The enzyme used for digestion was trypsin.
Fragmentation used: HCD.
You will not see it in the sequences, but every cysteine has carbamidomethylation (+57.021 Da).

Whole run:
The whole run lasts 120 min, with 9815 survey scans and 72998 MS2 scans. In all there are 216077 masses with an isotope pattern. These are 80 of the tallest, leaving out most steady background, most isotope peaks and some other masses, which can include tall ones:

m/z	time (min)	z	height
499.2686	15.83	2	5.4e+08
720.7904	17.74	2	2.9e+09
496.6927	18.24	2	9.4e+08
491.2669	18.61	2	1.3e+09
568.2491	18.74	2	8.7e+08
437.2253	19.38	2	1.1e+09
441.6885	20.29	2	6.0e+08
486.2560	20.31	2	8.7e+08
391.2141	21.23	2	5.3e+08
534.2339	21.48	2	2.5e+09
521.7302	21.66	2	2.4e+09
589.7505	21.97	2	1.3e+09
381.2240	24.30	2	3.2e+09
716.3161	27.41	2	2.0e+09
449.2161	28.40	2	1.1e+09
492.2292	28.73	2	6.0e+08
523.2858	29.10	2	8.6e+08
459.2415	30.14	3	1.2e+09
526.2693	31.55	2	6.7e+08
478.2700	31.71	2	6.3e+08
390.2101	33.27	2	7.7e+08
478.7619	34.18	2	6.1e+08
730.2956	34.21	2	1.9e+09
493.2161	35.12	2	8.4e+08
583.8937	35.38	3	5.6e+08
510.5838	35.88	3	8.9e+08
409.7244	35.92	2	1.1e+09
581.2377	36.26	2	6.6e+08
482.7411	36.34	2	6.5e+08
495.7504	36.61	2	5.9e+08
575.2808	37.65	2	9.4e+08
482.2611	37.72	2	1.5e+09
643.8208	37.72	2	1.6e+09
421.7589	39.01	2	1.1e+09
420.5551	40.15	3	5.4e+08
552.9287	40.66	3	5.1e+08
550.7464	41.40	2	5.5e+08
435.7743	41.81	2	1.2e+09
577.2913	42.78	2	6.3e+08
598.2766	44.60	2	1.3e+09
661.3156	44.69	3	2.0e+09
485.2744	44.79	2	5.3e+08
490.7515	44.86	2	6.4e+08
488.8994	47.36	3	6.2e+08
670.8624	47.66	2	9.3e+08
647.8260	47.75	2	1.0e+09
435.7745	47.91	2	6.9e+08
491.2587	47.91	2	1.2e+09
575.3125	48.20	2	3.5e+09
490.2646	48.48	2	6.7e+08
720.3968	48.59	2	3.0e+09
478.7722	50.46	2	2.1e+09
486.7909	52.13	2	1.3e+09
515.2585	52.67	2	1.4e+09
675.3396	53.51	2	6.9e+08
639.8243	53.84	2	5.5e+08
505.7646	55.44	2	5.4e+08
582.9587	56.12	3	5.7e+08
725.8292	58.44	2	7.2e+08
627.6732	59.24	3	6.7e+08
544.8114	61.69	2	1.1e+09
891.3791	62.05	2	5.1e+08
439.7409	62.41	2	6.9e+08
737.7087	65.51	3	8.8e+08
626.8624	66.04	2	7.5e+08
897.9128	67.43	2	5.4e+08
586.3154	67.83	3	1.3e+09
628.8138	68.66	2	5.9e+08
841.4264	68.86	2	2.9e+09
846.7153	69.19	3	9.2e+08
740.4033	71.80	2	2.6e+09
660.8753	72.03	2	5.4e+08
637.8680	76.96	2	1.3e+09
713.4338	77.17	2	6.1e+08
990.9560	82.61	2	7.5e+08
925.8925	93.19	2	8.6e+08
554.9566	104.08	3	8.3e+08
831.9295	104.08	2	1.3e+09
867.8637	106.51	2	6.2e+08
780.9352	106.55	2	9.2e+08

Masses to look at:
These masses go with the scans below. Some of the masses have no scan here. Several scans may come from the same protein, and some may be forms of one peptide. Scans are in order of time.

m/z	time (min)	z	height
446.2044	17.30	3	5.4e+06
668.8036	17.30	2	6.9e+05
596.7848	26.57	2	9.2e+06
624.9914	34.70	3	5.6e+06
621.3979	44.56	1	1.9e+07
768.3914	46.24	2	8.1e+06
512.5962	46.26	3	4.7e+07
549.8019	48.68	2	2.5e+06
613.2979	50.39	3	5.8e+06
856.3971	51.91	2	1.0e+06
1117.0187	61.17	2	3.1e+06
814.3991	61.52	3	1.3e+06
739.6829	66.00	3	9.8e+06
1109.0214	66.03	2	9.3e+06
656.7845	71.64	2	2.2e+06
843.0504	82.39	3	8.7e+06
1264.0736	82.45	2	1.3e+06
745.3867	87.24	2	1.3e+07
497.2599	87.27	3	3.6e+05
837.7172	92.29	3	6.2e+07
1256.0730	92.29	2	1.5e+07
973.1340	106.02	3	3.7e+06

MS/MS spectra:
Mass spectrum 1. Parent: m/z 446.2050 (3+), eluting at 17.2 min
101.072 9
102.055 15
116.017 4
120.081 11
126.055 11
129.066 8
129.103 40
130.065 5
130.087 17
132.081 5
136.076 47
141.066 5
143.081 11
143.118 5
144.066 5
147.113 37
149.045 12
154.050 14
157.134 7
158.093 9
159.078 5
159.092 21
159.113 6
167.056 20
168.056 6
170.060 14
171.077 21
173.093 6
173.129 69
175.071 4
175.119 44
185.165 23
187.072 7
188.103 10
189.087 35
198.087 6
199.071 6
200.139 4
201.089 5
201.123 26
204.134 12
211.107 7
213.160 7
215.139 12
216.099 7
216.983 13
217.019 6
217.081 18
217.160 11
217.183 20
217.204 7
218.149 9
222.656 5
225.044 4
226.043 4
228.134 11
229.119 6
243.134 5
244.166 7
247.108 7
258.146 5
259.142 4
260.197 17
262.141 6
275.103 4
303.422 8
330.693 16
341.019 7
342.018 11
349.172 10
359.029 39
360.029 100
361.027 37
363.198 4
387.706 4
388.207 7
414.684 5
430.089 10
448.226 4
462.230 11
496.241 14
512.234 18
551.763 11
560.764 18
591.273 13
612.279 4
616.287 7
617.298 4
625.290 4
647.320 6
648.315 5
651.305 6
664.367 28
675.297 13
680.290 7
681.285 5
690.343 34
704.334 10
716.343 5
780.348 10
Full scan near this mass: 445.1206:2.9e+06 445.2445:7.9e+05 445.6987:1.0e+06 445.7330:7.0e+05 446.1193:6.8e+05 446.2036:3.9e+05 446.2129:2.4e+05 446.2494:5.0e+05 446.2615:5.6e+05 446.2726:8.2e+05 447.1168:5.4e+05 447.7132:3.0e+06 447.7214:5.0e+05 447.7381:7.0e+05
Peptide call: SEESEDSELRR, probability 90%
Ion assignments: y1 (175.12); y3++ (222.66); y5++ (330.69); y6++ (388.21); y8++ (496.24); y9++ (560.76); y10++ (625.29); b2 (217.08); y1-NH3 (158.09); y9-H2O++ (551.76); y10-H2O++ (616.29); b2-H2O (199.07); a2 (189.09); Imm-E (102.06)

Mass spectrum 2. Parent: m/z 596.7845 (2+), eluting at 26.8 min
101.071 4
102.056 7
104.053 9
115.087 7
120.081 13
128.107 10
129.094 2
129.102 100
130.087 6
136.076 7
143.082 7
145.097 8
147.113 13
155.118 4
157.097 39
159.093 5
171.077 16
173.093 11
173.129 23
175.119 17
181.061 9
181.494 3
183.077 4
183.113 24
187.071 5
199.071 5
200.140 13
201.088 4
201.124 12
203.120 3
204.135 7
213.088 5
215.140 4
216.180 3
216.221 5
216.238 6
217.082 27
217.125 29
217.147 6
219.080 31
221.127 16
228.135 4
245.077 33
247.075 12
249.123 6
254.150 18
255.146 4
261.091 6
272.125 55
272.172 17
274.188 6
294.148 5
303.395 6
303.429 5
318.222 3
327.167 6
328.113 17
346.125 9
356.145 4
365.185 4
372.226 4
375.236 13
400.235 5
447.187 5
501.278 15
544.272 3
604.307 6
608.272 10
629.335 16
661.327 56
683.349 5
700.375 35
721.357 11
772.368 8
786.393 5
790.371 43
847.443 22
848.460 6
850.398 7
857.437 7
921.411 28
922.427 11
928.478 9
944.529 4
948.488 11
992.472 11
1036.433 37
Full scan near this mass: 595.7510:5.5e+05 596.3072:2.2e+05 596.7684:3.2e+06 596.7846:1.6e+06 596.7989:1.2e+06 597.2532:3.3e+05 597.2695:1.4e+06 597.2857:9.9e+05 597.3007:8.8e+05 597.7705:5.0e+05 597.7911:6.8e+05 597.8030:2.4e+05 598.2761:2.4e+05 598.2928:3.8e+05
Peptide call: DETFAQTQPR, probability 99%
Ion assignments: y1 (175.12); y2 (272.17); y3 (400.24); y4 (501.28); y5 (629.34); y6 (700.38); y7 (847.44); y8 (948.49); b2 (245.08); b3 (346.13); y2-NH3 (255.15); y6-NH3 (683.35); b3-H2O (328.11); a2 (217.08); int TQP (327.17); Imm-Q (101.07); Imm-E (102.06); Imm-F (120.08)

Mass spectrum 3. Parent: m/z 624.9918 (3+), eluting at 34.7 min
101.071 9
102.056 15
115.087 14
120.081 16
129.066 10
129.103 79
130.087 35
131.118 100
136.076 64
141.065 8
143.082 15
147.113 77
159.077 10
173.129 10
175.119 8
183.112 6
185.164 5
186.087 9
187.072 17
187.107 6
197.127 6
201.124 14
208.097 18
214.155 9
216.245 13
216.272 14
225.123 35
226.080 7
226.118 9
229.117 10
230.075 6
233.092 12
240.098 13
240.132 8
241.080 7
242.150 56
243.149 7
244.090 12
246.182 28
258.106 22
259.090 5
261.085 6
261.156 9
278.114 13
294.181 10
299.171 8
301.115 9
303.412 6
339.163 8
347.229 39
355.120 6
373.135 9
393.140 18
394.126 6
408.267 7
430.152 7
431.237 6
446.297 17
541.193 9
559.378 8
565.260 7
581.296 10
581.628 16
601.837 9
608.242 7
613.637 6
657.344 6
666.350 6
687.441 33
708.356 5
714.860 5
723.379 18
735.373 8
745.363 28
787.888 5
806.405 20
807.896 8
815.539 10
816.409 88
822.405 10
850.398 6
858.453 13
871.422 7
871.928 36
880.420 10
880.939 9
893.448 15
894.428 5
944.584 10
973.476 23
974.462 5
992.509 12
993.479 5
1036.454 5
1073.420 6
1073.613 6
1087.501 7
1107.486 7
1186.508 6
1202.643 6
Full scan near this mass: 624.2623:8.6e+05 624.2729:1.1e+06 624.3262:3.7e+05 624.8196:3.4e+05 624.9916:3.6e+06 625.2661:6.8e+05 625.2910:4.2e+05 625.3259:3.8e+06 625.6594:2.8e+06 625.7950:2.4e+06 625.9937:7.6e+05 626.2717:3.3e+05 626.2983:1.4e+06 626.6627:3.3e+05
Peptide call: LQGENEEEEKGAIVTVK, probability 99%
Ion assignments: y1 (147.11); y2 (246.18); y3 (347.23); y4 (446.30); y5 (559.38); y7 (687.44); y8 (815.54); y8++ (408.27); y9 (944.58); y10 (1073.61); y11 (1202.64); y11++ (601.84); y12++ (666.35); y13++ (723.38); y14++ (787.89); y15++ (816.41); b2 (242.15); b3 (299.17); b10 (1186.51); y1-H2O (129.10); y1-NH3 (130.09); y12-H2O++ (657.34); y13-NH3++ (714.86); y15-NH3++ (807.90); y16-H2O++ (871.42); y16-NH3++ (871.93); b2-NH3 (225.12); a2 (214.16); int GEN (301.12); int ENE (373.14); Imm-Q (101.07); Imm-E (102.06)

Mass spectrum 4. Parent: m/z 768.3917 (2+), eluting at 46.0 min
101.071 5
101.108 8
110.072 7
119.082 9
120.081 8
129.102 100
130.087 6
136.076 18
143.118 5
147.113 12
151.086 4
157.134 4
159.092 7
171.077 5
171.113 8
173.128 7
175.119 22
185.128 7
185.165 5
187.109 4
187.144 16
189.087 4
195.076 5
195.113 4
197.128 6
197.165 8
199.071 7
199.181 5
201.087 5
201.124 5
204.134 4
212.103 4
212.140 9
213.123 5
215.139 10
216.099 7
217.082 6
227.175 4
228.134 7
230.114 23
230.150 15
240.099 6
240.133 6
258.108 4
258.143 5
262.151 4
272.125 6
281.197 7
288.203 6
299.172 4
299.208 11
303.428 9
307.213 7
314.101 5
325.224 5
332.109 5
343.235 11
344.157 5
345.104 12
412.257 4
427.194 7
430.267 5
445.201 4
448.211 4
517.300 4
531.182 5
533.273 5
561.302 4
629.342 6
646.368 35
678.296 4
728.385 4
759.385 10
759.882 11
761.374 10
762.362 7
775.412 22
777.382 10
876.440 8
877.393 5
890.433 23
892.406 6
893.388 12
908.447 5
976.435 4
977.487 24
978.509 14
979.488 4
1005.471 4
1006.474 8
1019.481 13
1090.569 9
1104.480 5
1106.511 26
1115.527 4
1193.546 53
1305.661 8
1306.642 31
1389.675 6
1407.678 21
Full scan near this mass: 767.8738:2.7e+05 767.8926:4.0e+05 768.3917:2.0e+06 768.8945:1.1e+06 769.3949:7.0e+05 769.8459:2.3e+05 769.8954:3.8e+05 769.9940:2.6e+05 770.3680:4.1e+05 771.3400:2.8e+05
Peptide call: KTISSEDEPFNLR, probability 99%
Ion assignments: y1 (175.12); y2 (288.20); y5 (646.37); y6 (775.41); y7 (890.43); y8 (1019.48); y9 (1106.51); y10 (1193.55); y11 (1306.64); y12 (1407.68); b2 (230.15); b3 (343.24); b4 (430.27); b5 (517.30); b7 (761.37); y5-NH3 (629.34); y12-H2O (1389.68); b2-H2O (212.14); b2-NH3 (213.12); b3-H2O (325.22); b4-H2O (412.26); a1 (101.11); parent-H2O++ (759.39); parent-NH3++ (759.88); int SED-H2O (314.10); int SED (332.11); Imm-F (120.08)

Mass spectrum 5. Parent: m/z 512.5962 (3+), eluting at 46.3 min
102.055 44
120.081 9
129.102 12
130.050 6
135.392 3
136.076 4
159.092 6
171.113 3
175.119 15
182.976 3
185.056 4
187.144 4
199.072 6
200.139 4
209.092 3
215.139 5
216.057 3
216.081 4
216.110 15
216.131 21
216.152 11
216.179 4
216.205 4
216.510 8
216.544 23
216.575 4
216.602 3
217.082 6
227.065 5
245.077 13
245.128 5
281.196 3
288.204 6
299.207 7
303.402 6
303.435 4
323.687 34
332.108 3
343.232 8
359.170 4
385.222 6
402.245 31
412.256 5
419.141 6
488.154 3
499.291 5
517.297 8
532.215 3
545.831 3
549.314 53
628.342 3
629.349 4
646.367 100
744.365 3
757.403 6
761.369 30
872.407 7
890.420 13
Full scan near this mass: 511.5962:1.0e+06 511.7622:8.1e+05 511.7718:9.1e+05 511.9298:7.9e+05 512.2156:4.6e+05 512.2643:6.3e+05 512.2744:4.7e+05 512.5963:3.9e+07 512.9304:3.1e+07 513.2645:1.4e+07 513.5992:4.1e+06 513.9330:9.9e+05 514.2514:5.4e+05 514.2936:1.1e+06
Same neutral mass as scan 4, in a different charge state and at about the same time. The peaks in common include scan 4's b3, b5, b7, y1, y2 and y5.
Peptide call: KTISSEDEPFNLR, probability 99%
Ion assignments: y1 (175.12); y2 (288.20); y3 (402.25); y4 (549.31); y5 (646.37); y5++ (323.69); b3 (343.23); b5 (517.30); b7 (761.37); y3-NH3 (385.22); y6-H2O (757.40); b4-H2O (412.26); b5-H2O (499.29); b8-H2O (872.41); int TI-CO (187.14); int SE-H2O (199.07); int TI (215.14); int SE (217.08); int ED-H2O (227.07); int ED (245.08); int PF (245.13); int SED (332.11); int PFN (359.17); int SSED (419.14); Imm-E (102.06); Imm-F (120.08)

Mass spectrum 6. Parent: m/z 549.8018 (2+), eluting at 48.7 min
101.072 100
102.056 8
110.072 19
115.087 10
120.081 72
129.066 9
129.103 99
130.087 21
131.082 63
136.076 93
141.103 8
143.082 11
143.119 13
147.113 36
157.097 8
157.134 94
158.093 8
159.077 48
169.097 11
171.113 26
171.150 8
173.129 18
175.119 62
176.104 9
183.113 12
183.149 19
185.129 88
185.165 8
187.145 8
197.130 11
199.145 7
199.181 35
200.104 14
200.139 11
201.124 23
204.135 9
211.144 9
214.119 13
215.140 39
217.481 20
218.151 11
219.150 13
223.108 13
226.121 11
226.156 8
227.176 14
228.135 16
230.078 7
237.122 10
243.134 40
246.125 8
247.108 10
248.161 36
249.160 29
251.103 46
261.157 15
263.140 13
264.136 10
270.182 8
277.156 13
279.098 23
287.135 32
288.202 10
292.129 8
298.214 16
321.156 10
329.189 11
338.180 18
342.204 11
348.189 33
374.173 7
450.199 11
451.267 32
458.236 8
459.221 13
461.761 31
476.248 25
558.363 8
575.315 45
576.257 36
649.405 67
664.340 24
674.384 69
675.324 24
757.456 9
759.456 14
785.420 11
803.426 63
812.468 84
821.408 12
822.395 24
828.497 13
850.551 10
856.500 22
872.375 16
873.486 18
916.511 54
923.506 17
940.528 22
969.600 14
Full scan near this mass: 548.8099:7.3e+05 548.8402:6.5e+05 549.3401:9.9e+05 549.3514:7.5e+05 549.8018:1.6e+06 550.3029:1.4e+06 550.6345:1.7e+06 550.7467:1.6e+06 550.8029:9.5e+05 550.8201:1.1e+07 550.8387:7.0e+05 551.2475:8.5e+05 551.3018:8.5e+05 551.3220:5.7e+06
Peptide call: SAQYVVLYR, probability 99%
Ion assignments: y1 (175.12); y2 (338.18); y3 (451.27); y5 (649.41); y6 (812.47); y7 (940.53); b2 (159.08); b3 (287.14); b4 (450.20); y1-NH3 (158.09); y2-NH3 (321.16); y7-NH3 (923.51); a2 (131.08); Imm-Q (101.07); Imm-Y (136.08)

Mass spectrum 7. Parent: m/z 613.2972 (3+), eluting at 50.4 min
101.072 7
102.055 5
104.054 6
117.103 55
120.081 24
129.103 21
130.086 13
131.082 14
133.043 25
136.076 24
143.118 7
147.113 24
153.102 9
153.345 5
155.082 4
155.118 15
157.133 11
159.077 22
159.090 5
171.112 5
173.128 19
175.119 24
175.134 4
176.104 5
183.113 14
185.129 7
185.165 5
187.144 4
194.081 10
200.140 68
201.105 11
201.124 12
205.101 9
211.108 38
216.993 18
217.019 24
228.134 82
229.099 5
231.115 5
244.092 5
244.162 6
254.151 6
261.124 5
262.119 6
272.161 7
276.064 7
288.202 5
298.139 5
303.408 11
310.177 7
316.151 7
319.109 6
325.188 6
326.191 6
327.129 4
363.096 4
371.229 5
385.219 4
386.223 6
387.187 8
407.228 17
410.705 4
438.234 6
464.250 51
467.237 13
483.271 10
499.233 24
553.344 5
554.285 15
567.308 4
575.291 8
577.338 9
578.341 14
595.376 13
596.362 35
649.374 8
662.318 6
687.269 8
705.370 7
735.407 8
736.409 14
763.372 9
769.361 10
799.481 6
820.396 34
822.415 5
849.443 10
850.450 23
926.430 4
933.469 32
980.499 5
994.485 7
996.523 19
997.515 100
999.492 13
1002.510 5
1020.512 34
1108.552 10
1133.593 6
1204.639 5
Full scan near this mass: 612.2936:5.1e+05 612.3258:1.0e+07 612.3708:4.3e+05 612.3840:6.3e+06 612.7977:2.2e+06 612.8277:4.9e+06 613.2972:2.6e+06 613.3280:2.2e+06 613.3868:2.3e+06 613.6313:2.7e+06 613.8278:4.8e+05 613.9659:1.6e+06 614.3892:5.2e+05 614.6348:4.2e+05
Peptide call: TGCDSLAISIGTSHGAYK, probability 99%
Ion assignments: y1 (147.11); y2 (310.18); y4 (438.23); y5 (575.29); y6 (662.32); y7 (763.37); y8 (820.40); y8++ (410.71); y9 (933.47); y9++ (467.24); y10 (1020.51); y11 (1133.59); y11++ (567.31); y12 (1204.64); b2 (159.08); b3 (319.11); y1-H2O (129.10); y1-NH3 (130.09); y4-NH3++ (211.11); y10-H2O (1002.51); b7-H2O (687.27); a2 (131.08); int SLA-H2O (254.15); int SLA (272.16); int DSL-H2O (298.14); int DSL (316.15); int CDS (363.10); int ISIG (371.23); int DSLA (387.19); Imm-C(cam) (133.04); Imm-Y (136.08)

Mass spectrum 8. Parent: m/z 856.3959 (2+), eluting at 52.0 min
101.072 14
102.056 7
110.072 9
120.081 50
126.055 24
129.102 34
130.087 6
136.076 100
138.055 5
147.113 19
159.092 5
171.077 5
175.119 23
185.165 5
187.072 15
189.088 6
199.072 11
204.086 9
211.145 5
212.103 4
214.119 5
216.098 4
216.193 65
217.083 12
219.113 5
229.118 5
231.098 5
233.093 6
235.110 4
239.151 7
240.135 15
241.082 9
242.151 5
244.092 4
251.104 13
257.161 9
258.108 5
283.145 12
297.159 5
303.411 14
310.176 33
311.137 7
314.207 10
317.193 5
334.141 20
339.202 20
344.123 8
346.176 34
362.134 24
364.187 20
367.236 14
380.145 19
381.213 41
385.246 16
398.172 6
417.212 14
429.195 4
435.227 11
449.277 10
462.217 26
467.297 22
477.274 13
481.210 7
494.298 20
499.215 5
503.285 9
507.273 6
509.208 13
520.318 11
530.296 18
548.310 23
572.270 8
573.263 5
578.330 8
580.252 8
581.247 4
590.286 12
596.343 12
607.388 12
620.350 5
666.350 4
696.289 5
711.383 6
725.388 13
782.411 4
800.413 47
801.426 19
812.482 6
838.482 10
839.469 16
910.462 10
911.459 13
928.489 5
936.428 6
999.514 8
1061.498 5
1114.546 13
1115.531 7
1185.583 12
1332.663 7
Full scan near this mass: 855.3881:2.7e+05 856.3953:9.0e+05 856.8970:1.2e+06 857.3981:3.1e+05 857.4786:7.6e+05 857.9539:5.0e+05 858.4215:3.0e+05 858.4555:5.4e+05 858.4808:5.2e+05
Peptide call: ESYFADAQPLQKEEG, probability 99%
Ion assignments: y4 (462.22); y5 (590.29); y7 (800.41); y8 (928.49); y9 (999.51); y10 (1114.55); y11 (1185.58); y12 (1332.66); b2 (217.08); b3 (380.15); y2-H2O (187.07); y5-H2O (572.27); y5-NH3 (573.26); y7-H2O (782.41); y8-H2O (910.46); y8-NH3 (911.46); b2-H2O (199.07); b3-H2O (362.13); b4-H2O (509.21); b5-H2O (580.25); a1 (102.06); a2 (189.09); int ADA (258.11); int AQP (297.16); int FAD (334.14); int QPL (339.20); int SYF (398.17); int PLQK (467.30); int PLQKE (596.34); int PLQKEE (725.39); Imm-Q (101.07); Imm-F (120.08); Imm-Y (136.08)

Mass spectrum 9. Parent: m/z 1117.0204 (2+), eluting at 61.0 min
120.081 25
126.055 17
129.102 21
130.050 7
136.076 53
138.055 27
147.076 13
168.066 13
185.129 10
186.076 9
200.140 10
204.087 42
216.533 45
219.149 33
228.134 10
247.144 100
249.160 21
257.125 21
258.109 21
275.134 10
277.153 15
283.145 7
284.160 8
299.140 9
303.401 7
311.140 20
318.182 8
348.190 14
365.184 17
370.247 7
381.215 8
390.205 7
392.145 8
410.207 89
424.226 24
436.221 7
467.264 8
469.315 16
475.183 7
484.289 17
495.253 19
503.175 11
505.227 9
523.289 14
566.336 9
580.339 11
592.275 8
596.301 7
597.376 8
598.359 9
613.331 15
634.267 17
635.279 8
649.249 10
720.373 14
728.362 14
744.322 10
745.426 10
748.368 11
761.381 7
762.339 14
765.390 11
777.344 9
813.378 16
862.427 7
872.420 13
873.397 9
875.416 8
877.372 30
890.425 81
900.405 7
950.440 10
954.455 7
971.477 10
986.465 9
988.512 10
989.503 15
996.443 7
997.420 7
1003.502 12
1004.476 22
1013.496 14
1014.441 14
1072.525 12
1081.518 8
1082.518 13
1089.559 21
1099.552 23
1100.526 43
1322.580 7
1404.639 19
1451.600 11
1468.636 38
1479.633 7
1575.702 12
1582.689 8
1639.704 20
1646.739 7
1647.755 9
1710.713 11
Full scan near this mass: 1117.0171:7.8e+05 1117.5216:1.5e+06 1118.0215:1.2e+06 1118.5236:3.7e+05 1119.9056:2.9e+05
Peptide call: VFYLAGNPDIEHPETM[+15.9949]QQQ, probability 75%; alternatively VFYLAGNPDIEHP[+15.9949]ETMQQQ, probability 20%
Positional isomers that this scan does not fully resolve.
Ion assignments, taking the likeliest candidate: y1 (147.08); y2 (275.13); y7 (877.37); y8 (1014.44); y12 (1468.64); y13 (1582.69); y14 (1639.70); y15 (1710.71); b2 (247.14); b3 (410.21); b4 (523.29); b7 (765.39); y1-NH3 (130.05); y2-H2O (257.13); y2-NH3 (258.11); y7-CH4SO (813.38); y8-NH3 (997.42); y12-CH4SO (1404.64); y12-NH3 (1451.60); y14-CH4SO (1575.70); y15-CH4SO (1646.74); b7-NH3 (748.37); a2 (219.15); int YLA (348.19); int FYL (424.23); int PETM[+15.9949] (475.18); int PDIEH (592.28); Imm-F (120.08); Imm-Y (136.08); y15-CH4SO M+1 (1647.76)

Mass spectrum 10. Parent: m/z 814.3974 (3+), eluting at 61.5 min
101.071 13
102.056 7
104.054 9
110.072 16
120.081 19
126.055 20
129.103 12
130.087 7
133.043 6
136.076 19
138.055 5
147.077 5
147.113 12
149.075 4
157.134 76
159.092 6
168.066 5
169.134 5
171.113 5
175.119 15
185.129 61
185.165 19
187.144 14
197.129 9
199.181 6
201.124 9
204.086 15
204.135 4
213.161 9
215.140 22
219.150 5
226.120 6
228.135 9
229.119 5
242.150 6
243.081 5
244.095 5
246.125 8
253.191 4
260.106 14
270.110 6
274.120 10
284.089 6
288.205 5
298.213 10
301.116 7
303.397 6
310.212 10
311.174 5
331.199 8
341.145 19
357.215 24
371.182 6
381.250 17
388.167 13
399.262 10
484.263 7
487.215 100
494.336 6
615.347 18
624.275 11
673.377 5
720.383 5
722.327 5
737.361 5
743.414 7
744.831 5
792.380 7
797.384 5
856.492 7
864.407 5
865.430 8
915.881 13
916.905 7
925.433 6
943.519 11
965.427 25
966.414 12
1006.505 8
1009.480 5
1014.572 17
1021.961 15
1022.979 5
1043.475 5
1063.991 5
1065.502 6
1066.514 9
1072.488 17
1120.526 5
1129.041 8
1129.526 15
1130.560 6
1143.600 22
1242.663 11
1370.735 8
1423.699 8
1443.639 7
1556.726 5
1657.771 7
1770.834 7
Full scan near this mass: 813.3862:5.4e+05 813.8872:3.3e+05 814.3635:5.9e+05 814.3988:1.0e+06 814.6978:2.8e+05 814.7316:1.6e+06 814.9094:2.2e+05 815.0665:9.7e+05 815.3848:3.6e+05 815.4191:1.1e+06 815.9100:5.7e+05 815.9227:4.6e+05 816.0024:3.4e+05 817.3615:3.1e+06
Peptide call: AILTLVNNDDRDSYNLHPGDAQ, probability 90%
Ion assignments: y1 (147.08); y5 (487.22); y6 (624.28); y7 (737.36); y16++ (915.88); y17++ (965.43); y18++ (1021.96); y19++ (1072.49); y20++ (1129.04); b2 (185.13); b3 (298.21); b4 (399.26); y20-NH3++ (1120.53); b4-H2O (381.25); b5-H2O (494.34); a2 (157.13); int GDA (244.10); int PGD (270.11); int PGDA (341.15); Imm-Q (101.07); Imm-H (110.07); Imm-Y (136.08)

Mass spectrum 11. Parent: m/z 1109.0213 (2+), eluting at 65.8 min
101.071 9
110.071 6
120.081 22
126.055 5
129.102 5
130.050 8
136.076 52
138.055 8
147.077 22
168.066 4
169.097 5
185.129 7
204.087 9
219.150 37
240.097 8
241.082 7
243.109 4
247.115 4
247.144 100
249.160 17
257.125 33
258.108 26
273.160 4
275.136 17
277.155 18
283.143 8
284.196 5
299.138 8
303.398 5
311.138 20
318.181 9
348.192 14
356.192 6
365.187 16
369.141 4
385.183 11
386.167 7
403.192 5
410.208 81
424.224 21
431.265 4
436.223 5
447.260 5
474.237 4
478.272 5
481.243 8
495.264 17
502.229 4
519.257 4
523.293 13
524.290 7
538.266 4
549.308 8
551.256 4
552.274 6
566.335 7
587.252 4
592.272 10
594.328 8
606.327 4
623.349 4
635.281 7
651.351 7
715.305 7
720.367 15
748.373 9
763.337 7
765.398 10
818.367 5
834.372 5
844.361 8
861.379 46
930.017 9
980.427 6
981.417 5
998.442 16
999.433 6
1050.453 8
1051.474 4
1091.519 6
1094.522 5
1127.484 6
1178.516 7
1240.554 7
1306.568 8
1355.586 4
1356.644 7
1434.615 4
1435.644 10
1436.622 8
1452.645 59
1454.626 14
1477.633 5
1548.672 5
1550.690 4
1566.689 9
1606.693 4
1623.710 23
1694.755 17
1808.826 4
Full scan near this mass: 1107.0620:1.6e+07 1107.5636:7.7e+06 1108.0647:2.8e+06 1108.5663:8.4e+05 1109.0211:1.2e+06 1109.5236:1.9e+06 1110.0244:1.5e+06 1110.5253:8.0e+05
Peptide call: VFYLAGNPDIEHPETMQQQ, probability 99%
Ion assignments: y1 (147.08); y2 (275.14); y3 (403.19); y5 (635.28); y7 (861.38); y8 (998.44); y9 (1127.48); y10 (1240.55); y11 (1355.59); y12 (1452.65); y13 (1566.69); y14 (1623.71); y15 (1694.76); b2 (247.14); b3 (410.21); b4 (523.29); b5 (594.33); b6 (651.35); b7 (765.40); b12 (1356.64); y1-NH3 (130.05); y2-H2O (257.13); y2-NH3 (258.11); y3-H2O (385.18); y3-NH3 (386.17); y7-NH3 (844.36); y8-H2O (980.43); y8-NH3 (981.42); y13-H2O (1548.67); y14-NH3 (1606.69); b7-NH3 (748.37); a2 (219.15); a5 (566.34); int LA (185.13); int AGN (243.11); int YL-CO (249.16); int YL (277.16); int FY-CO (283.14); int FY (311.14); int YLA (348.19); int LAGN (356.19); int FYL (424.22); int FYLA (495.26); int PETMQ (587.25); int PDIEH (592.27); int PETMQQ (715.31); Imm-Q (101.07); Imm-H (110.07); Imm-F (120.08); Imm-Y (136.08)

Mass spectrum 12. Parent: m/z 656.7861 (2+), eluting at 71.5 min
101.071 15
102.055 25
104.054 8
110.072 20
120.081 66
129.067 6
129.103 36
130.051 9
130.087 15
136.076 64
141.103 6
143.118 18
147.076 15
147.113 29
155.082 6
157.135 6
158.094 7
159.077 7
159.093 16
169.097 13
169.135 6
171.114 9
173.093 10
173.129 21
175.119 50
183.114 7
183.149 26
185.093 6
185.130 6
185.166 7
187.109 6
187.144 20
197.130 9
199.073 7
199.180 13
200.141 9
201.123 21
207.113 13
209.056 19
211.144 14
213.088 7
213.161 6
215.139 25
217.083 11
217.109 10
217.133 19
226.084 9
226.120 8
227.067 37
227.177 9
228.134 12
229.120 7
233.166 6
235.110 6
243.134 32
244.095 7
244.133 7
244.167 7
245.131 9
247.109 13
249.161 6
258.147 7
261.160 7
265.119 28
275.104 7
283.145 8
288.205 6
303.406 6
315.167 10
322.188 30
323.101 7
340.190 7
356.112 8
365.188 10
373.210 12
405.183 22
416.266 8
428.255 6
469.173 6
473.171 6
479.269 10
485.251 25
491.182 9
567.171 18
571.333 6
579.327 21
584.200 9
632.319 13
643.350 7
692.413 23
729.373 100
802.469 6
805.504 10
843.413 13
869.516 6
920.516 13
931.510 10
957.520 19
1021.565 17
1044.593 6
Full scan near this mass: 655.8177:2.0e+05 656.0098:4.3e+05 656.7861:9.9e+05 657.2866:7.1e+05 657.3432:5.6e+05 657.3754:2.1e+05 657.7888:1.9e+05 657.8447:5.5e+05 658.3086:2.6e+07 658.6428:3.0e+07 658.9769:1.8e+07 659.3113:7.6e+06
Peptide call: ED[-18.0106]ENNPFYFR, probability 65%; alternatively E[-18.0106]DENNPFYFR, probability 25%
Positional isomers that this scan does not fully resolve.
Ion assignments, taking the likeliest candidate: y1 (175.12); y2 (322.19); y3 (485.25); y4 (632.32); y5 (729.37); y5++ (365.19); y6 (843.41); b2 (227.07); b3 (356.11); b5 (584.20); y1-NH3 (158.09); b2-H2O (209.06); b5-NH3 (567.17); a1 (102.06); a2 (199.07); Imm-F (120.08); Imm-Y (136.08)

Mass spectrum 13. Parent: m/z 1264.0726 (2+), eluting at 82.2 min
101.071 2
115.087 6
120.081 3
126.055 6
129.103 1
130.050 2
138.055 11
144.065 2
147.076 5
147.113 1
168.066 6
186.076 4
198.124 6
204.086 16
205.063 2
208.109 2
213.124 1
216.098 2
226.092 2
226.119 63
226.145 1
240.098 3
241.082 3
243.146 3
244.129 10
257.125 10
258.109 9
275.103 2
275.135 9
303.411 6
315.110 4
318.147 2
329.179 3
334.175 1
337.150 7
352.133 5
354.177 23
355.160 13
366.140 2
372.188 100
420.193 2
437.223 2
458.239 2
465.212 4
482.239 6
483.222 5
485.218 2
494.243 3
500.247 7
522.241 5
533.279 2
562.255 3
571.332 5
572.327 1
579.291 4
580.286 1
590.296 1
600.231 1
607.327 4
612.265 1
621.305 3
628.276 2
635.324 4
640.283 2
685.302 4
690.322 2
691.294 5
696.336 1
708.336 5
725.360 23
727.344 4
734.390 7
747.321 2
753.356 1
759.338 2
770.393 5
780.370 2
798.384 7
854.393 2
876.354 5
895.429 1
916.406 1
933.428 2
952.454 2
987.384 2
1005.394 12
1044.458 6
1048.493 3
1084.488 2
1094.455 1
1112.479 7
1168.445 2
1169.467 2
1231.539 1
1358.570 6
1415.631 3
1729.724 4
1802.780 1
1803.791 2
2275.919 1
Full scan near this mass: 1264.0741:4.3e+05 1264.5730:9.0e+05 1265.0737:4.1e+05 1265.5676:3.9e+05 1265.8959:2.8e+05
Peptide call: GIFGM[+15.9949]IYPGCPSTFEEPQQPQQ, probability 98%
Ion assignments: y1 (147.08); y2 (275.14); y3 (372.19); y4 (500.25); y6 (725.36); y7 (854.39); y10 (1231.54); y12 (1415.63); y15 (1729.72); b5 (522.24); b6 (635.32); b7 (798.38); b8 (895.43); b9 (952.45); b10 (1112.48); b16 (1802.78); y1-NH3 (130.05); y2-H2O (257.13); y2-NH3 (258.11); y3-H2O (354.18); y3-NH3 (355.16); y4-NH3 (483.22); y6-NH3 (708.34); b5-CH4SO (458.24); b7-CH4SO (734.39); b7-H2O (780.37); b10-CH4SO (1048.49); a5 (494.24); a6 (607.33); a7 (770.39); a10 (1084.49); int PGC (315.11); int GM[+15.9949]I (318.15); int FGM[+15.9949] (352.13); int PQQPQ (579.29); int PSTFEE (691.29); Imm-Q (101.07); Imm-F (120.08); b16 M+1 (1803.79)

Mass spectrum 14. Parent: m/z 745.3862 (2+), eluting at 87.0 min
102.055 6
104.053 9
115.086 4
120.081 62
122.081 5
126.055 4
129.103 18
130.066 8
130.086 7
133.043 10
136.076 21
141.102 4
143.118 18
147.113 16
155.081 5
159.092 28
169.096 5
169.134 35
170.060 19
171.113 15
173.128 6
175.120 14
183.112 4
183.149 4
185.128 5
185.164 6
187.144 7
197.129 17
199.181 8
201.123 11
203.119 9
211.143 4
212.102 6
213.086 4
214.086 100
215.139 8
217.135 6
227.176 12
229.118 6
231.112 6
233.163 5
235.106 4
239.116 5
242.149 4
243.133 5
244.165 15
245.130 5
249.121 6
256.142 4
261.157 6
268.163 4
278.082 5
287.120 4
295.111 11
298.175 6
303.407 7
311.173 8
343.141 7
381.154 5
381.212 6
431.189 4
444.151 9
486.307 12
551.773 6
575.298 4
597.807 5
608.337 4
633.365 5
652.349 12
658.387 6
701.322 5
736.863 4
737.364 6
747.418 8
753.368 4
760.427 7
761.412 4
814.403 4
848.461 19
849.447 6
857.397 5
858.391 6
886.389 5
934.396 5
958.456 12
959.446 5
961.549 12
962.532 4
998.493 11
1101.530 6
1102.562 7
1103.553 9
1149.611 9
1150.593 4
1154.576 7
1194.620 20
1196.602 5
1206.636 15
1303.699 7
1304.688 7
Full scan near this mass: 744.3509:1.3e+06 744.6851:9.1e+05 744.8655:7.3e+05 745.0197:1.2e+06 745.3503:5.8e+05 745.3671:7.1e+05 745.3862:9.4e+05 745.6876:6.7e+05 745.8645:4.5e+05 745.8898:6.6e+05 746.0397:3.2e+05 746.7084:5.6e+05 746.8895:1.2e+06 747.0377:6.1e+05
Peptide call: WPGGMLTNFPTIR, probability 99%
Ion assignments: y1 (175.12); y4 (486.31); y5 (633.37); y6 (747.42); y7 (848.46); y8 (961.55); y10 (1149.61); y10++ (575.30); y11 (1206.64); y12 (1303.70); y12++ (652.35); b8 (857.40); b10 (1101.53); a2 (256.14); parent-NH3++ (736.86); int PGG (212.10); Imm-M (104.05); Imm-F (120.08); Imm-W (159.09); parent-NH3++ M+1 (737.36)

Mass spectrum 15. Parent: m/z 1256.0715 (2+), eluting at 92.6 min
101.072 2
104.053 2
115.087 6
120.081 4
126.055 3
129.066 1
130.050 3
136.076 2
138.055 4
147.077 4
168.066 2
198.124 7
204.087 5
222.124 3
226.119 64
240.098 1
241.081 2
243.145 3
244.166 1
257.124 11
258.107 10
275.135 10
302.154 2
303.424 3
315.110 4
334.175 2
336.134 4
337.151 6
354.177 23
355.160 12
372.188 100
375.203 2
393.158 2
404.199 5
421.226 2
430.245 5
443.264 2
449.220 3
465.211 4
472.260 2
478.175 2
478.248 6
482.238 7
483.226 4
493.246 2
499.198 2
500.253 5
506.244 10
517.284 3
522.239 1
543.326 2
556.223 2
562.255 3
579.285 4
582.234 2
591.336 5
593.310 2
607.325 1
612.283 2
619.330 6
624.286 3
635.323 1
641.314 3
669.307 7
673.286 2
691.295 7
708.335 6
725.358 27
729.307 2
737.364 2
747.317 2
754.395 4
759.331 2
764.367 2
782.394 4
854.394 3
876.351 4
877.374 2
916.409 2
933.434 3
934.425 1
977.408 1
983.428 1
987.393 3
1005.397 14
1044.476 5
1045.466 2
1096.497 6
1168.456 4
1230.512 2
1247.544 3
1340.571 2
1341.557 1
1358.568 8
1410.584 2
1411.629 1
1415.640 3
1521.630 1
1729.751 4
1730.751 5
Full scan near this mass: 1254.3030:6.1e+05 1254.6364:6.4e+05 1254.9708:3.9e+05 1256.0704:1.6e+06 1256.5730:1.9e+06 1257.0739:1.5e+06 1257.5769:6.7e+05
Compared with scan 13, the neutral mass is about 16.00 Da lighter. Recurring here: scan 13's y1, y2, y3, y6, y7, y12 and y15. Shifted by that mass: scan 13's b5 to 506.24, b6 to 619.33, b7 to 782.39, b10 to 1096.50.
Peptide call: GIFGMIYPGCPSTFEEPQQPQQ, probability 99%
Ion assignments: y1 (147.08); y2 (275.14); y3 (372.19); y6 (725.36); y7 (854.39); y12 (1415.64); y15 (1729.75); b4 (375.20); b5 (506.24); b6 (619.33); b7 (782.39); b10 (1096.50); y1-H2O (129.07); y1-NH3 (130.05); y2-H2O (257.12); y2-NH3 (258.11); y3-H2O (354.18); y3-NH3 (355.16); y4-H2O (482.24); y6-NH3 (708.34); a5 (478.25); a6 (591.34); a7 (754.40); int PQ-CO (198.12); int PQ (226.12); int GMI (302.15); int PGC (315.11); int IFGM (449.22); int YPGC (478.18); int PGCPS (499.20); int PSTFE (562.26); int PQQPQ (579.29); int PSTFEE (691.30); Imm-Q (101.07); Imm-M (104.05); Imm-F (120.08); Imm-Y (136.08); y15 M+1 (1730.75)

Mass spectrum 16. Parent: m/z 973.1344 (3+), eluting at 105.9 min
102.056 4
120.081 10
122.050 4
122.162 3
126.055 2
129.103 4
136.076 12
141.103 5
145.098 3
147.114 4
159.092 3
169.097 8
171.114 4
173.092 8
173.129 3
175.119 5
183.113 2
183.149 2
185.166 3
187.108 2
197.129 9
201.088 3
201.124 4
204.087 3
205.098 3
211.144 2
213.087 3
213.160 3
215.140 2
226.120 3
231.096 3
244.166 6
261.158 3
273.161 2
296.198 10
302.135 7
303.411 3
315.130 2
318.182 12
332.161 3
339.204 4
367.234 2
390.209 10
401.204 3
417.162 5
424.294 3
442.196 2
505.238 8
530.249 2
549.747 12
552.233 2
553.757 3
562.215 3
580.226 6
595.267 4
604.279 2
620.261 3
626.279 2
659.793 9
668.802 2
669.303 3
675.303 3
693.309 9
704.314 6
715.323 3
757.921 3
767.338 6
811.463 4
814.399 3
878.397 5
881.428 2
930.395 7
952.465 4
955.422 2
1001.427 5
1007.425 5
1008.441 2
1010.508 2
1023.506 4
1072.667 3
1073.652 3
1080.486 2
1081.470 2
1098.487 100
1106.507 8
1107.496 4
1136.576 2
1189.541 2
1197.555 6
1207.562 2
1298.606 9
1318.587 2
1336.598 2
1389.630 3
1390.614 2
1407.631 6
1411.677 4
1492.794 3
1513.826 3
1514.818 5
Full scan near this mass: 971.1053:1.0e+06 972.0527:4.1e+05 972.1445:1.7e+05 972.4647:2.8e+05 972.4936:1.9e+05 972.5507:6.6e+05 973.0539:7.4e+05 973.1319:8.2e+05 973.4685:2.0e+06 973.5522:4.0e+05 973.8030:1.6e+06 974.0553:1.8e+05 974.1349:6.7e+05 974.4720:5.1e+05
Peptide call: TAEDYLGQEVTEAVITVPAYFS[+27.9949]DSQR, probability 90%
Ion assignments: y1 (175.12); y3 (390.21); y4 (505.24); y5 (620.26); y6 (767.34); y7 (930.40); y8 (1001.43); y9 (1098.49); y9++ (549.75); y10 (1197.56); y11 (1298.61); y12 (1411.68); b2 (173.09); b3 (302.14); b4 (417.16); b5 (580.23); b6 (693.31); b8 (878.40); b9 (1007.43); b10 (1106.51); b11 (1207.56); b12 (1336.60); b13 (1407.63); y9-H2O (1080.49); y9-NH3 (1081.47); b5-H2O (562.22); b6-H2O (675.30); b11-H2O (1189.54); b12-H2O (1318.59); b13-H2O (1389.63); b13-NH3 (1390.61); a2 (145.10); a5 (552.23); int PA-CO (141.10); int PA (169.10); int LG (171.11); int VT-CO (173.13); int VT-H2O (183.11); int VI-CO (185.17); int VP (197.13); int AE (201.09); int VT (201.12); int TE-H2O (213.09); int VI (213.16); int IT (215.14); int TE (231.10); int GQE (315.13); int PAY (332.16); int VTEA (401.20); Imm-E (102.06); Imm-F (120.08); Imm-Y (136.08)

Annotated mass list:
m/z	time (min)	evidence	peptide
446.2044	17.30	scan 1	SEESEDSELRR
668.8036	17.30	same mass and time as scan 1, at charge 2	SEESEDSELRR
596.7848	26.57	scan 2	DETFAQTQPR
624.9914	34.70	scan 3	LQGENEEEEKGAIVTVK
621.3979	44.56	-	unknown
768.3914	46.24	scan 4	KTISSEDEPFNLR
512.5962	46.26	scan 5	KTISSEDEPFNLR
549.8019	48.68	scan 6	SAQYVVLYR
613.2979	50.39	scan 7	TGCDSLAISIGTSHGAYK
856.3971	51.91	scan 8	ESYFADAQPLQKEEG
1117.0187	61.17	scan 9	VFYLAGNPDIEHPETM[+15.9949]QQQ (site uncertain)
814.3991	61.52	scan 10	AILTLVNNDDRDSYNLHPGDAQ
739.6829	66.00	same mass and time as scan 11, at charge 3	VFYLAGNPDIEHPETMQQQ
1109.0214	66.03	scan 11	VFYLAGNPDIEHPETMQQQ
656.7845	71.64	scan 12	ED[-18.0106]ENNPFYFR (site uncertain)
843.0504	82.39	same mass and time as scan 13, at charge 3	GIFGM[+15.9949]IYPGCPSTFEEPQQPQQ
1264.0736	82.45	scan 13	GIFGM[+15.9949]IYPGCPSTFEEPQQPQQ
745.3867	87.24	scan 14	WPGGMLTNFPTIR
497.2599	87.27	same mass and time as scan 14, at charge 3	WPGGMLTNFPTIR
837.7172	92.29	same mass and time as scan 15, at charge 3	GIFGMIYPGCPSTFEEPQQPQQ
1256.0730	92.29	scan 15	GIFGMIYPGCPSTFEEPQQPQQ
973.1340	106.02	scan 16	TAEDYLGQEVTEAVITVPAYFS[+27.9949]DSQR